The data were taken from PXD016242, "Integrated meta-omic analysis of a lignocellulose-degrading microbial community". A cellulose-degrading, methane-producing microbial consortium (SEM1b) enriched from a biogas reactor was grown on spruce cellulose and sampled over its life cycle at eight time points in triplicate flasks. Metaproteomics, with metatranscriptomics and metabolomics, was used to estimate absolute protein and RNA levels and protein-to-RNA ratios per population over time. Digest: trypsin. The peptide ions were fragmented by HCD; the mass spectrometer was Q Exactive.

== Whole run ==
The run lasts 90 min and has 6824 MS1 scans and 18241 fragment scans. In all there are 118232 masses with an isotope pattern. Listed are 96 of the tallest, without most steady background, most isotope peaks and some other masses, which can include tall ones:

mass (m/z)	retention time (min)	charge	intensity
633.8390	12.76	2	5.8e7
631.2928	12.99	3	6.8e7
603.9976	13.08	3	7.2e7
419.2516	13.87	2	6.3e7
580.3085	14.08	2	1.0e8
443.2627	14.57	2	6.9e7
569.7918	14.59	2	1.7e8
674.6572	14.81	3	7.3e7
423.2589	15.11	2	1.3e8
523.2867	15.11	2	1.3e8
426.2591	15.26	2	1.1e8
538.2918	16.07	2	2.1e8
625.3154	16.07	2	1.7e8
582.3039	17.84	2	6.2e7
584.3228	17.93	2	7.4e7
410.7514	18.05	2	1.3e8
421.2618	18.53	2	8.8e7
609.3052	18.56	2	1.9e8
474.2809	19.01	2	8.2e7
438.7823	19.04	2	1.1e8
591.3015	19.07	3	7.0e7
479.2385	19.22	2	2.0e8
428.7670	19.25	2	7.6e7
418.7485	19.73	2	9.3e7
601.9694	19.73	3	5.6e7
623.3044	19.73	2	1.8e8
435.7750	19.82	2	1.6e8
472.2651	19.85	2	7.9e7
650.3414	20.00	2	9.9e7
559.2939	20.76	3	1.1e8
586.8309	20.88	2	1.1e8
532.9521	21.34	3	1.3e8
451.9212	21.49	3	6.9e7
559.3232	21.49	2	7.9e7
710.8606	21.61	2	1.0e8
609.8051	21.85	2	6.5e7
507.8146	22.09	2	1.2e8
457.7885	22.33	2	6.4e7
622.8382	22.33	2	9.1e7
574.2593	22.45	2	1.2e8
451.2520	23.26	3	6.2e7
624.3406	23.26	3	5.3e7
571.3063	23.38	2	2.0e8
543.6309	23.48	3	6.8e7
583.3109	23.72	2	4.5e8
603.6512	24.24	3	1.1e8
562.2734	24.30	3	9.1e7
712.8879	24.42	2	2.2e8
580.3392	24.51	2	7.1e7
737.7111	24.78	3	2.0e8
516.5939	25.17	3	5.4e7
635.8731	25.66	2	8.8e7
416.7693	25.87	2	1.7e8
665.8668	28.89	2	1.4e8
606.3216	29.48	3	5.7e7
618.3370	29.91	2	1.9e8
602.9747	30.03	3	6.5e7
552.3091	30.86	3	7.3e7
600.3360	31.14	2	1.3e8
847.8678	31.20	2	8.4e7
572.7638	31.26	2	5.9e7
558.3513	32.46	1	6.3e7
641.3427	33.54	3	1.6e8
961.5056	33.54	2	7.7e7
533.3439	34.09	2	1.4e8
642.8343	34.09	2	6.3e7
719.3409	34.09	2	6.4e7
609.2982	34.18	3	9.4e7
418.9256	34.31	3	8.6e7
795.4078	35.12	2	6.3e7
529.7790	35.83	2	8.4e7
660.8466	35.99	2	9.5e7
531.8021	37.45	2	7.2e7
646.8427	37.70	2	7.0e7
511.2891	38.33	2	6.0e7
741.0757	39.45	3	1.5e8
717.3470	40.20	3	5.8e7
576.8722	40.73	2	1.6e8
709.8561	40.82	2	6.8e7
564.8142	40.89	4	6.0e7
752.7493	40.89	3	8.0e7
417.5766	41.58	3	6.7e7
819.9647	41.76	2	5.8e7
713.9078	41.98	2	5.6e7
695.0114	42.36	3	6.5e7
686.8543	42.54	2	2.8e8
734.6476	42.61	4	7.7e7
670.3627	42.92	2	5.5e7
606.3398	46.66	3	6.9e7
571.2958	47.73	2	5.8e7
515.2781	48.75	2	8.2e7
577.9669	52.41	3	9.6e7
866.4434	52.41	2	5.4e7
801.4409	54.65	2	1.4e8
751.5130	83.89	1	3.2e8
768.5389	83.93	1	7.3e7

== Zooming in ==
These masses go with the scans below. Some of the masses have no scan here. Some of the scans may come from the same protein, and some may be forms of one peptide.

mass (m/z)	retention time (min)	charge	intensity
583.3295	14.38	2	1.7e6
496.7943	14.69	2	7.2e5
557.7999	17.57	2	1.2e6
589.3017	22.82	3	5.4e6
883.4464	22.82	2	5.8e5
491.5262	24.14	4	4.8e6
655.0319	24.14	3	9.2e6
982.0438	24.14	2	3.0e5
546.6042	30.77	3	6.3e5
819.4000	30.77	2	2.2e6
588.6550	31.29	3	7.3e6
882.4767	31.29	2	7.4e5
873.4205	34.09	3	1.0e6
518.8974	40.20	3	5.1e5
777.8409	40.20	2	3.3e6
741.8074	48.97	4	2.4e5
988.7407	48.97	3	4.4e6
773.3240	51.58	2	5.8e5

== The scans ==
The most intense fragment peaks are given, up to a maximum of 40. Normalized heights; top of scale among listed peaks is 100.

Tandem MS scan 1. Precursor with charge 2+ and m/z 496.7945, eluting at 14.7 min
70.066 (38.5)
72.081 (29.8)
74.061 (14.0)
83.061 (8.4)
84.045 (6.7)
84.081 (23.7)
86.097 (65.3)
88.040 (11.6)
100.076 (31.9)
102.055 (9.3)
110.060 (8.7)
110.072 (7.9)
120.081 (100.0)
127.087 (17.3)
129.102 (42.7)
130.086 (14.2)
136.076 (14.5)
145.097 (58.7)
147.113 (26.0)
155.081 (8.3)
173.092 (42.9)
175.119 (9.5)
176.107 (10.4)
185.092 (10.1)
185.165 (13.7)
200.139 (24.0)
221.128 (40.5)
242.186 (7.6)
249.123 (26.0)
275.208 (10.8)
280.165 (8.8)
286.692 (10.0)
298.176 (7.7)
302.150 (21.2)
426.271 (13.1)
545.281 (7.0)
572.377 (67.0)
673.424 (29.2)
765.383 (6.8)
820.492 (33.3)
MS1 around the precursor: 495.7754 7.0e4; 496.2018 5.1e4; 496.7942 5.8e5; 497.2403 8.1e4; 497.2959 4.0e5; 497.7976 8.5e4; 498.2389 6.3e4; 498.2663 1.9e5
Leading candidate: ATFTPSLKK
Conf.: near certain
From: Beta-lactamase domain protein (Cthe_1485, A3DFI5, Acetivibrio thermocellus)
Peak annotations:
* 120.081 = Imm-F
* 572.377 = y5
* 86.097 = Imm-L/I
* 145.097 = a2
* 173.092 = b2
* 129.102 = y1-H2O
* 221.128 = int. TF-CO
* 70.066 = Imm-P
* 820.492 = y7
* 673.424 = y6
* 147.113 = y1
* 249.123 = int. TF
* 84.081 = Imm-K-NH3
* 302.150 = b3-H2O
* 130.086 = y1-NH3
* 74.061 = Imm-T
* 426.271 = int. PSLK
* 275.208 = y2
* 185.092 = int. PS
* 286.692 = y5++
* 280.165 = int. PSL-H2O
* 155.081 = b2-H2O
* 298.176 = int. PSL
* 242.186 = int. LK

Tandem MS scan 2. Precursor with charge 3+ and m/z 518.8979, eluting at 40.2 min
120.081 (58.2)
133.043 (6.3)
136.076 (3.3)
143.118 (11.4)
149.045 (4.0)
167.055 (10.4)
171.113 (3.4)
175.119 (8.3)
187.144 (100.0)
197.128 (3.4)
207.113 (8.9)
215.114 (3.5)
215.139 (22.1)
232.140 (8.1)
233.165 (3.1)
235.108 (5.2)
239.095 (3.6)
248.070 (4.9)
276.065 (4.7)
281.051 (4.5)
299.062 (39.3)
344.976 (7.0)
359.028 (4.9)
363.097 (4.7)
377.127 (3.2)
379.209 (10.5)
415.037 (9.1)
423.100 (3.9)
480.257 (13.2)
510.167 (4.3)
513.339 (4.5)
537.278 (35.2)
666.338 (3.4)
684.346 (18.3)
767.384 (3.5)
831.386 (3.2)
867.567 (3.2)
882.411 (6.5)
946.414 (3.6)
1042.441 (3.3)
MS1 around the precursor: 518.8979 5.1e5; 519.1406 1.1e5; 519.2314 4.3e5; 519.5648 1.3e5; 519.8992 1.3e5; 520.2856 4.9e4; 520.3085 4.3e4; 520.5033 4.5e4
Leading candidate: TLFSC(cam)DM(ox)FGTFGR
Conf.: near certain
From: Beta-lactamase domain protein (Cthe_1485, A3DFI5, Acetivibrio thermocellus)
Peak annotations:
* 187.144 = a2
* 120.081 = Imm-F
* 537.278 = y5
* 215.139 = b2
* 684.346 = y6
* 480.257 = y4
* 379.209 = y3
* 207.113 = int. FS-CO
* 175.119 = y1
* 232.140 = y2
* 882.411 = y8-CH4SO
* 133.043 = Imm-C(cam)
* 235.108 = int. FS
* 248.070 = int. SC(cam)
* 363.097 = int. SC(cam)D
* 276.065 = int. C(cam)D
* 510.167 = int. FSC(cam)D
* 423.100 = int. C(cam)DM(ox)
* 946.414 = y8
* 767.384 = y7-CH4SO
* 215.114 = y2-NH3
* 666.338 = y6-H2O
* 197.128 = b2-H2O
* 1042.441 = y9-CH4SO
* 831.386 = y7

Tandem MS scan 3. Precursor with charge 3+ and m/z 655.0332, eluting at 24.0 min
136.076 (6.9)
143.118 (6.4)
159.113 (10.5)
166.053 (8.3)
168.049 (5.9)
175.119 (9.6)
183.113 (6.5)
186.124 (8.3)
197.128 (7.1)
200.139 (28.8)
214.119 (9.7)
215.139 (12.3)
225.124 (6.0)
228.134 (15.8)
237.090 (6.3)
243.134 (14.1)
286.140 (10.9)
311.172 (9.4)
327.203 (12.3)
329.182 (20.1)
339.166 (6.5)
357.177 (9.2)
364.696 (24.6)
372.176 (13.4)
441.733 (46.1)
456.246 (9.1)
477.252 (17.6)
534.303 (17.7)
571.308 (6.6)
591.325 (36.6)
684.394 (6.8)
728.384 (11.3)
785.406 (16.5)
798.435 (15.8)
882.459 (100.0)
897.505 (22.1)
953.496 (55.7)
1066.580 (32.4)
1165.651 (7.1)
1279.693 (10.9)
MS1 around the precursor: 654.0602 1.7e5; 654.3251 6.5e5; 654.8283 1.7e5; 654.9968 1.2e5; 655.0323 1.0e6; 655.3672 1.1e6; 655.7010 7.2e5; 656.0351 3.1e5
Leading candidate: AKELEINVIAPGHGPVYR
Conf.: near certain
From: Beta-lactamase domain protein (Cthe_1485, A3DFI5, Acetivibrio thermocellus)
Peak annotations:
* 882.459 = y8
* 953.496 = y9
* 441.733 = y8++
* 591.325 = y5
* 1066.580 = y10
* 200.139 = b2
* 364.696 = y6++
* 897.505 = b8
* 329.182 = b3
* 534.303 = y4
* 477.252 = y9++
* 785.406 = y7
* 228.134 = int. IN
* 798.435 = b7
* 243.134 = int. EL
* 372.176 = int. ELE
* 215.139 = int. EL-CO
* 327.203 = int. INV
* 728.384 = y6
* 1279.693 = y12
* 214.119 = int. NV
* 175.119 = y1
* 311.172 = b3-H2O
* 357.177 = int. EIN
* 456.246 = int. EINV
* 186.124 = int. NV-CO
* 197.128 = int. PV
* 1165.651 = y11
* 136.076 = Imm-Y
* 684.394 = b6
* 571.308 = b5
* 339.166 = int. EIN-H2O
* 183.113 = b2-NH3
* 225.124 = int. EL-H2O

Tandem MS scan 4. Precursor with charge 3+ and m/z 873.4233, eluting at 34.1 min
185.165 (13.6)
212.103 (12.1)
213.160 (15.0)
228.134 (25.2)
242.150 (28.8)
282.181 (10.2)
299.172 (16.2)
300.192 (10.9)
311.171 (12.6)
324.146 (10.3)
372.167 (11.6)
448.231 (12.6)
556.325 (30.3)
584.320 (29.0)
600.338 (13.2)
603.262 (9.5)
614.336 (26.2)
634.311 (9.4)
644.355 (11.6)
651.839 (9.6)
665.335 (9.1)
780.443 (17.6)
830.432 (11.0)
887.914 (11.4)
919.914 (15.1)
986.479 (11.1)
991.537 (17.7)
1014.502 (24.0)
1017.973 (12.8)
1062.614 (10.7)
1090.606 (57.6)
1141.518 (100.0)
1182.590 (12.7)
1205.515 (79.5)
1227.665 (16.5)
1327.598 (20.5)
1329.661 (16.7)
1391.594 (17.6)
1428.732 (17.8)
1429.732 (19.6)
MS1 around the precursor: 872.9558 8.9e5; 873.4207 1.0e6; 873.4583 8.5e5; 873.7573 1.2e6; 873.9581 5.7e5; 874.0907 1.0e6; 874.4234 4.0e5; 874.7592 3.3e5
Leading candidate: unassigned

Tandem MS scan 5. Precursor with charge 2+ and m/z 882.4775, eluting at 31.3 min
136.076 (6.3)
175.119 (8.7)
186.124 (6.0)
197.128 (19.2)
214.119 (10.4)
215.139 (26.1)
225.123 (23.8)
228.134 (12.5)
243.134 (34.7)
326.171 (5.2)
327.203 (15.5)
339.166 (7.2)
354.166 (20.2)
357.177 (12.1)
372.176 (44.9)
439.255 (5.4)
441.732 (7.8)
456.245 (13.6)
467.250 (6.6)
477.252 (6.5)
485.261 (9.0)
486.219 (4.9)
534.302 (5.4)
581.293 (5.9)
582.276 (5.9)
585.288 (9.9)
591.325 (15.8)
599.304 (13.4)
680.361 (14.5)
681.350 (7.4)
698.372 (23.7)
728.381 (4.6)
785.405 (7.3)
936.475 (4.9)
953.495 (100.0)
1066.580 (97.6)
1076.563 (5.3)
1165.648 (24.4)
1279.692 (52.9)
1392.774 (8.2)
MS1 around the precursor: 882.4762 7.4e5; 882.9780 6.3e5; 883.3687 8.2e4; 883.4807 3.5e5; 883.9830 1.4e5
Relative to scan 3, the neutral mass is about 199.14 Da lighter. The peaks in common include that scan's y6, y7, y8++, y9, y9++, y10, y11 and y12. Moved by the same mass: that scan's b5 to 372.176 (b3 here), b6 to 485.261 (b4 here), b7 to 599.304 (b5 here), b8 to 698.372 (b6 here).
Leading candidate: ELEINVIAPGHGPVYR
Conf.: near certain
From: Beta-lactamase domain protein (Cthe_1485, A3DFI5, Acetivibrio thermocellus)
Peak annotations:
* 953.495 = y9
* 1066.580 = y10
* 1279.692 = y12
* 372.176 = b3
* 243.134 = b2
* 215.139 = a2
* 1165.648 = y11
* 225.123 = b2-H2O
* 698.372 = b6
* 354.166 = b3-H2O
* 197.128 = int. PV
* 591.325 = y5
* 327.203 = int. INV
* 680.361 = b6-H2O
* 456.245 = int. EINV
* 599.304 = b5
* 228.134 = int. IN
* 357.177 = int. EIN
* 214.119 = int. NV
* 485.261 = b4
* 175.119 = y1
* 1392.774 = y13
* 441.732 = y8++
* 681.350 = b6-NH3
* 785.405 = y7
* 339.166 = int. EIN-H2O
* 467.250 = b4-H2O
* 477.252 = y9++
* 136.076 = Imm-Y
* 186.124 = int. NV-CO
* 581.293 = b5-H2O
* 582.276 = b5-NH3
* 534.302 = y4
* 936.475 = y9-NH3
* 728.381 = y6

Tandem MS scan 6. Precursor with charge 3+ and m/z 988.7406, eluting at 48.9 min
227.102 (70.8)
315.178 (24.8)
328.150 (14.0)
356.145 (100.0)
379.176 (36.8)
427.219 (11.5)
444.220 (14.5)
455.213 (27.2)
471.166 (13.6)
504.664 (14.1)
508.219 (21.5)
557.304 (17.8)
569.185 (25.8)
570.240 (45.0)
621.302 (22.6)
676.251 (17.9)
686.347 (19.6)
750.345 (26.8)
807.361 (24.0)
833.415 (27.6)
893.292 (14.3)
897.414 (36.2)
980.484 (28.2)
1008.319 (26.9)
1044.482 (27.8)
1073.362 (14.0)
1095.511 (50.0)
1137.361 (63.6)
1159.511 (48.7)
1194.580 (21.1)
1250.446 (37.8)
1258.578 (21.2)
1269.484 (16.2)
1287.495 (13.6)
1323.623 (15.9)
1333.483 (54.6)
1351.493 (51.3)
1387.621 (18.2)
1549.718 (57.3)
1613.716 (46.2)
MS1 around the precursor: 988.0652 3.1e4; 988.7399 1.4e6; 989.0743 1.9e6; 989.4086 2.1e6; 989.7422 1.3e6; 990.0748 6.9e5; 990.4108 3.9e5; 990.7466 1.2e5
Leading candidate: M(ox)GEHC(cam)FDDELTPEEVDFFELEGM(ox)R
Conf.: near certain
From: Beta-lactamase domain protein (Cthe_1485, A3DFI5, Acetivibrio thermocellus)
Peak annotations:
* 356.145 = int. PEE
* 227.102 = int. PE
* 1137.361 = b9
* 1549.718 = y13-CH4SO
* 1333.483 = b11-H2O
* 1351.493 = b11
* 1095.511 = y9-CH4SO
* 1159.511 = y9
* 1613.716 = y13
* 570.240 = int. PEEVD
* 1250.446 = b10
* 379.176 = y3
* 897.414 = y7
* 980.484 = y8-CH4SO
* 1044.482 = y8
* 833.415 = y7-CH4SO
* 455.213 = int. PEEV
* 1008.319 = b8
* 750.345 = y6
* 569.185 = b9++
* 315.178 = y3-CH4SO
* 807.361 = y13++
* 621.302 = y5
* 508.219 = y4
* 1258.578 = y10
* 1194.580 = y10-CH4SO
* 686.347 = y6-CH4SO
* 1387.621 = y11
* 676.251 = b11++
* 557.304 = y5-CH4SO
* 1323.623 = y11-CH4SO
* 444.220 = y4-CH4SO
* 893.292 = b7
* 504.664 = b8++
* 1073.362 = b9-CH4SO
* 328.150 = int. TPE
* 471.166 = b4
* 1287.495 = b11-CH4SO

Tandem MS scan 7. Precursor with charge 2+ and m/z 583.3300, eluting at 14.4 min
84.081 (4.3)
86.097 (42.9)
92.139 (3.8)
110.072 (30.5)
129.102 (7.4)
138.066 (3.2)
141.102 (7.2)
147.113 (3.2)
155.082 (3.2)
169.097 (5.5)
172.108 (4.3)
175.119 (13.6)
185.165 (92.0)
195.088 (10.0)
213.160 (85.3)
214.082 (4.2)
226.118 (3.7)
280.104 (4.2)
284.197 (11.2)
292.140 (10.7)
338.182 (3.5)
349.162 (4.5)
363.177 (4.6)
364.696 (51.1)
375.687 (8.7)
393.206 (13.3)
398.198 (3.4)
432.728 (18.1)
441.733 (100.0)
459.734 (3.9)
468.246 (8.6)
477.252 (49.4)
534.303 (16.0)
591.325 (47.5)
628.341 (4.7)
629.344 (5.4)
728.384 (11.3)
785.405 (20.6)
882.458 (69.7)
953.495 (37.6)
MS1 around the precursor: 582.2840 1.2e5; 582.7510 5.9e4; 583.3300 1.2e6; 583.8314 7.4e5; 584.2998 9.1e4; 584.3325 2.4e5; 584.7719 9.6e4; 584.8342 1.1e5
Against scan 5, the neutral mass is about 598.29 Da lighter. Shared peaks include that scan's y1, y4, y5, y6, y7, y8++, y9 and y9++.
Leading candidate: VIAPGHGPVYR
Conf.: near certain
From: Beta-lactamase domain protein (Cthe_1485, A3DFI5, Acetivibrio thermocellus)
Peak annotations:
* 441.733 = y8++
* 185.165 = a2
* 213.160 = b2
* 882.458 = y8
* 364.696 = y6++
* 477.252 = y9++
* 591.325 = y5
* 86.097 = Imm-L/I
* 953.495 = y9
* 110.072 = Imm-H
* 785.405 = y7
* 534.303 = y4
* 175.119 = y1
* 393.206 = y7++
* 728.384 = y6
* 284.197 = b3
* 292.140 = int. PGH
* 195.088 = int. GH
* 141.102 = int. AP-CO
* 169.097 = int. AP
* 363.177 = int. APGH
* 349.162 = int. PGHG
* 226.118 = int. APG
* 338.182 = y2
* 155.082 = int. PG

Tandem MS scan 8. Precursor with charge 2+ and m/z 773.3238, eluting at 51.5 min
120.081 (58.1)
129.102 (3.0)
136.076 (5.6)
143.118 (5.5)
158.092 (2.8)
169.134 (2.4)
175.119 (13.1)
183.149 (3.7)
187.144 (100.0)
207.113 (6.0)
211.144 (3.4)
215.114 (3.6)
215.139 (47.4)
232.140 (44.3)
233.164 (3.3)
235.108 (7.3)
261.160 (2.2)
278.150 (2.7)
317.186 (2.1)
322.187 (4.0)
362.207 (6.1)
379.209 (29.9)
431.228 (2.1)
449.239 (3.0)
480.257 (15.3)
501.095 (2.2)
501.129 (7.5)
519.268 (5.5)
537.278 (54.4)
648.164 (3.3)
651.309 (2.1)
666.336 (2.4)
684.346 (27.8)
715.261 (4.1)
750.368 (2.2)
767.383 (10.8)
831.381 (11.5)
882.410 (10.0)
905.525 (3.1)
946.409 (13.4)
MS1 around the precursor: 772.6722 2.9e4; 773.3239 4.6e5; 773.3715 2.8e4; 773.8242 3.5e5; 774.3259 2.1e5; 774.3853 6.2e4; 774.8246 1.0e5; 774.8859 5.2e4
Against scan 2, this peptide measures about 9.04 Da lighter. The peaks in common include that scan's y1, y2, y3, y4, y5, y6, y7 and y8.
Leading candidate: TLFSC(triox)DM(ox)FGTFGR
Conf.: very likely
From: Beta-lactamase domain protein (Cthe_1485, A3DFI5, Acetivibrio thermocellus)
Peak annotations:
* 187.144 = a2
* 120.081 = Imm-F
* 537.278 = y5
* 215.139 = b2
* 232.140 = y2
* 379.209 = y3
* 684.346 = y6
* 480.257 = y4
* 946.409 = y8
* 175.119 = y1
* 831.381 = y7
* 767.383 = y7-CH4SO
* 882.410 = y8-CH4SO
* 501.129 = int. FSC(triox)D
* 235.108 = int. FS
* 362.207 = b3
* 207.113 = int. FS-CO
* 519.268 = y5-H2O
* 715.261 = b6
* 215.114 = y2-NH3
* 233.164 = int. LF-CO
* 449.239 = b4
* 158.092 = y1-NH3
* 666.336 = y6-H2O
* 501.095 = int. SC(triox)DM(ox)
* 261.160 = int. LF
* 431.228 = b4-H2O

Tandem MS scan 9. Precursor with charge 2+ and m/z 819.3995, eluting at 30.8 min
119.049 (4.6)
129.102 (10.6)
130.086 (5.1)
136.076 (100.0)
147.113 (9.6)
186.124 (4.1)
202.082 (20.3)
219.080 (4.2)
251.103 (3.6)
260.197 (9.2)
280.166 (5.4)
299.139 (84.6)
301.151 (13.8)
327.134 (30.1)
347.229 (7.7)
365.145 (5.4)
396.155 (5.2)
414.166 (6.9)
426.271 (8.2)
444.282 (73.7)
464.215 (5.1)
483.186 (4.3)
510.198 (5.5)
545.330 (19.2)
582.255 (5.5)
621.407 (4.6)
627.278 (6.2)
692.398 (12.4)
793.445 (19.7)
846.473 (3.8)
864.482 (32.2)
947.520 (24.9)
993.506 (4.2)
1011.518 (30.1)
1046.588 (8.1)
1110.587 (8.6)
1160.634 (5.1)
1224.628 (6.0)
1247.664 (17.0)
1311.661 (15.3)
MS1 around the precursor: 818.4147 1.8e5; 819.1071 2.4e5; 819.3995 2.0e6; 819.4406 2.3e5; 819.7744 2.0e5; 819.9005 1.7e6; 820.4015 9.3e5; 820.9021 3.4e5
Leading candidate: YYSNVM(ox)ATFTPSLK
Conf.: near certain
From: Beta-lactamase domain protein (Cthe_1485, A3DFI5, Acetivibrio thermocellus)
Peak annotations:
* 136.076 = Imm-Y
* 299.139 = a2
* 444.282 = y4
* 864.482 = y8
* 327.134 = b2
* 1011.518 = y9
* 947.520 = y9-CH4SO
* 202.082 = int. SN
* 793.445 = y7
* 545.330 = y5
* 1247.664 = y12-CH4SO
* 1311.661 = y12
* 301.151 = int. SNV
* 692.398 = y6
* 129.102 = y1-H2O
* 147.113 = y1
* 260.197 = y2
* 1110.587 = y10
* 426.271 = y4-H2O
* 1046.588 = y10-CH4SO
* 347.229 = y3
* 414.166 = b3
* 627.278 = b5
* 1224.628 = y11
* 510.198 = b4-H2O
* 365.145 = int. YSN
* 396.155 = b3-H2O
* 464.215 = int. YSNV
* 1160.634 = y11-CH4SO
* 130.086 = y1-NH3
* 219.080 = int. M(ox)A
* 993.506 = y9-H2O
* 846.473 = y8-H2O
* 251.103 = int. YS

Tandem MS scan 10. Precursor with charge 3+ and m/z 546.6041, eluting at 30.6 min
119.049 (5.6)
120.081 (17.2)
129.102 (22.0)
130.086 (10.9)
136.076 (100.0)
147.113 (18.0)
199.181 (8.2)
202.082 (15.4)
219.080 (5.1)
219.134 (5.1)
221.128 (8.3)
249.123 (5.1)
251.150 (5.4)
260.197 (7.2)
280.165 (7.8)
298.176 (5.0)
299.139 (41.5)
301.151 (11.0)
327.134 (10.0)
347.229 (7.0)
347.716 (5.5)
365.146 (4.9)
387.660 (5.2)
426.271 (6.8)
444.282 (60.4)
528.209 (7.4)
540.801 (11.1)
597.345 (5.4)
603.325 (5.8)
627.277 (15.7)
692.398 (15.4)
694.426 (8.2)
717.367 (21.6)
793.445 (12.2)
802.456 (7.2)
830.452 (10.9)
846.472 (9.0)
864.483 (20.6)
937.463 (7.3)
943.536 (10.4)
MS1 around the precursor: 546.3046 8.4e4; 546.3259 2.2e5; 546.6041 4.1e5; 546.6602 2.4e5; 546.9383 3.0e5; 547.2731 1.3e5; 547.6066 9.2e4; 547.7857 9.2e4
The same neutral mass as scan 9, at another charge and at about the same time. The peaks in common include scan 9's b5, y1, y2, y3, y4, y6, y7 and y8.
Leading candidate: YYSNVM(ox)ATFTPSLK
Conf.: near certain
From: Beta-lactamase domain protein (Cthe_1485, A3DFI5, Acetivibrio thermocellus)
Peak annotations:
* 136.076 = Imm-Y
* 444.282 = y4
* 299.139 = a2
* 129.102 = y1-H2O
* 864.483 = y8
* 147.113 = y1
* 120.081 = Imm-F
* 627.277 = b5
* 202.082 = int. SN
* 692.398 = y6
* 793.445 = y7
* 301.151 = int. SNV
* 130.086 = y1-NH3
* 327.134 = b2
* 846.472 = y8-H2O
* 221.128 = int. TF-CO
* 280.165 = int. PSL-H2O
* 528.209 = b4
* 260.197 = y2
* 347.229 = y3
* 426.271 = y4-H2O
* 249.123 = int. TF
* 219.080 = int. M(ox)A
* 298.176 = int. PSL
* 365.146 = int. YSN

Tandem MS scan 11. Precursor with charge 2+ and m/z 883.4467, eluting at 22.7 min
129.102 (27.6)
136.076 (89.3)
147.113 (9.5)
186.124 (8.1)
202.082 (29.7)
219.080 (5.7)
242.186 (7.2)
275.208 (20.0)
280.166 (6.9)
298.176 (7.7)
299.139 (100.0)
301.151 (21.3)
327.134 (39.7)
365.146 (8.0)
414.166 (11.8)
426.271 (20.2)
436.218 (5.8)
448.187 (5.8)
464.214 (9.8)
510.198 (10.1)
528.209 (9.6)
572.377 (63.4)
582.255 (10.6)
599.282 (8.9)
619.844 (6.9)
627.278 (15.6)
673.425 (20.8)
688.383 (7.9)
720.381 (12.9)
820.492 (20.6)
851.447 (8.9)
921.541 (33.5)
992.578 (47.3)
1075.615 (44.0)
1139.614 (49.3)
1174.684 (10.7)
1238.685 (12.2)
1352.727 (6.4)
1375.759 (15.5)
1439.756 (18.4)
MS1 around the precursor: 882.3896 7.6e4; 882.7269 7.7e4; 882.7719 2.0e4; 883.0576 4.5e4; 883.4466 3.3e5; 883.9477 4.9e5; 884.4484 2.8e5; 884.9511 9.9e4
Against scan 10, the neutral mass is about 128.09 Da heavier. Shared peaks include that scan's b2, b4, b5 and y1. Moved by the same mass: that scan's y4 to 572.377 (y5 here), y6 to 820.492 (y7 here), y7 to 921.541 (y8 here), y8 to 992.578 (y9 here).
Leading candidate: YYSNVM(ox)ATFTPSLKK
Conf.: near certain
From: Beta-lactamase domain protein (Cthe_1485, A3DFI5, Acetivibrio thermocellus)
Peak annotations:
* 299.139 = a2
* 136.076 = Imm-Y
* 572.377 = y5
* 1139.614 = y10
* 992.578 = y9
* 1075.615 = y10-CH4SO
* 327.134 = b2
* 921.541 = y8
* 202.082 = int. SN
* 129.102 = y1-H2O
* 301.151 = int. SNV
* 673.425 = y6
* 820.492 = y7
* 426.271 = int. PSLK
* 275.208 = y2
* 1439.756 = y13
* 627.278 = b5
* 1375.759 = y13-CH4SO
* 720.381 = y13++
* 1238.685 = y11
* 414.166 = b3
* 1174.684 = y11-CH4SO
* 510.198 = b4-H2O
* 464.214 = int. YSNV
* 528.209 = b4
* 147.113 = y1
* 599.282 = a5
* 851.447 = precursor-CH4SO++
* 365.146 = int. YSN
* 688.383 = y13-CH4SO++
* 298.176 = int. PSL
* 242.186 = int. LK
* 619.844 = y11++
* 280.166 = int. PSL-H2O
* 1352.727 = y12
* 448.187 = int. SNVM(ox)
* 219.080 = int. M(ox)A

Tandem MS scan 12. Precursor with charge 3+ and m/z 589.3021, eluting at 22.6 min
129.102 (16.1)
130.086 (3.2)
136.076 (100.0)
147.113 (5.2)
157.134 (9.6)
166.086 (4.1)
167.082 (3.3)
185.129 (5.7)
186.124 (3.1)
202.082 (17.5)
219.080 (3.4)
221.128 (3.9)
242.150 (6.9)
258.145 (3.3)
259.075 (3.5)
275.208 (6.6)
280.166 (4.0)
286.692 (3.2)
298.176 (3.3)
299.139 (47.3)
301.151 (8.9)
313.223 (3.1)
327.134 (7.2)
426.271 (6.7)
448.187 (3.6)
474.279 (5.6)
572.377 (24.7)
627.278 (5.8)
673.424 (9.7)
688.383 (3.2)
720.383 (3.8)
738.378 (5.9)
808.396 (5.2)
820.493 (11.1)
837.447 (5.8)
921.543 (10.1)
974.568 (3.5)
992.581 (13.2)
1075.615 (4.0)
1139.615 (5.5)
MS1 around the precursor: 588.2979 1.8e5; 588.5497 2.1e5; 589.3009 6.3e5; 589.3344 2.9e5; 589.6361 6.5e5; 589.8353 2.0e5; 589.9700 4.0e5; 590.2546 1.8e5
Same neutral mass as scan 11, in a different charge state and at about the same time. Recurring here: that scan's y2, y5, y6, y7, y8, y9, y10 and y13++.
Leading candidate: YYSNVM(ox)ATFTPSLKK
Conf.: near certain
From: Beta-lactamase domain protein (Cthe_1485, A3DFI5, Acetivibrio thermocellus)
Peak annotations:
* 136.076 = Imm-Y
* 299.139 = a2
* 572.377 = y5
* 202.082 = int. SN
* 129.102 = y1-H2O
* 992.581 = y9
* 820.493 = y7
* 921.543 = y8
* 673.424 = y6
* 301.151 = int. SNV
* 327.134 = b2
* 426.271 = int. PSLK
* 275.208 = y2
* 627.278 = b5
* 1139.615 = y10
* 147.113 = y1
* 280.166 = int. PSL-H2O
* 1075.615 = y10-CH4SO
* 720.383 = y13++
* 448.187 = int. SNVM(ox)
* 974.568 = y9-H2O
* 219.080 = int. M(ox)A
* 298.176 = int. PSL
* 688.383 = y13-CH4SO++
* 130.086 = y1-NH3
* 286.692 = y5++

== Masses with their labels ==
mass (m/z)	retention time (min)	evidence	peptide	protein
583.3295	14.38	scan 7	VIAPGHGPVYR	Beta-lactamase domain protein (A3DFI5)
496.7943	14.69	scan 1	ATFTPSLKK	Beta-lactamase domain protein (A3DFI5)
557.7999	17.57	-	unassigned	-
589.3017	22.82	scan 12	YYSNVM(ox)ATFTPSLKK	Beta-lactamase domain protein (A3DFI5)
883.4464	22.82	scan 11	YYSNVM(ox)ATFTPSLKK	Beta-lactamase domain protein (A3DFI5)
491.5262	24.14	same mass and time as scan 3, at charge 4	AKELEINVIAPGHGPVYR	Beta-lactamase domain protein (A3DFI5)
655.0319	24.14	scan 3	AKELEINVIAPGHGPVYR	Beta-lactamase domain protein (A3DFI5)
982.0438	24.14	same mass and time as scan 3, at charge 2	AKELEINVIAPGHGPVYR	Beta-lactamase domain protein (A3DFI5)
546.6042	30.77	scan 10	YYSNVM(ox)ATFTPSLK	Beta-lactamase domain protein (A3DFI5)
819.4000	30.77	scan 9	YYSNVM(ox)ATFTPSLK	Beta-lactamase domain protein (A3DFI5)
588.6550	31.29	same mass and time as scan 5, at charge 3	ELEINVIAPGHGPVYR	Beta-lactamase domain protein (A3DFI5)
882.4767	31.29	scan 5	ELEINVIAPGHGPVYR	Beta-lactamase domain protein (A3DFI5)
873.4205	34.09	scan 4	unassigned	-
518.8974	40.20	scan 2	TLFSC(cam)DM(ox)FGTFGR	Beta-lactamase domain protein (A3DFI5)
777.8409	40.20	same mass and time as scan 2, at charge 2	TLFSC(cam)DM(ox)FGTFGR	Beta-lactamase domain protein (A3DFI5)
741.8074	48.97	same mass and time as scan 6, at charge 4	M(ox)GEHC(cam)FDDELTPEEVDFFELEGM(ox)R	Beta-lactamase domain protein (A3DFI5)
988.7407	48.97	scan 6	M(ox)GEHC(cam)FDDELTPEEVDFFELEGM(ox)R	Beta-lactamase domain protein (A3DFI5)
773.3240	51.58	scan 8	TLFSC(triox)DM(ox)FGTFGR	Beta-lactamase domain protein (A3DFI5)

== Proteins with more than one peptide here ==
- Scans 1, 2, 3, 5, 6, 7, 8, 9, 10, 11 and 12: 8 peptides of Beta-lactamase domain protein (Cthe_1485, A3DFI5, Acetivibrio thermocellus). These scans cover residues 171-222 and 227-244 of its 417 residues.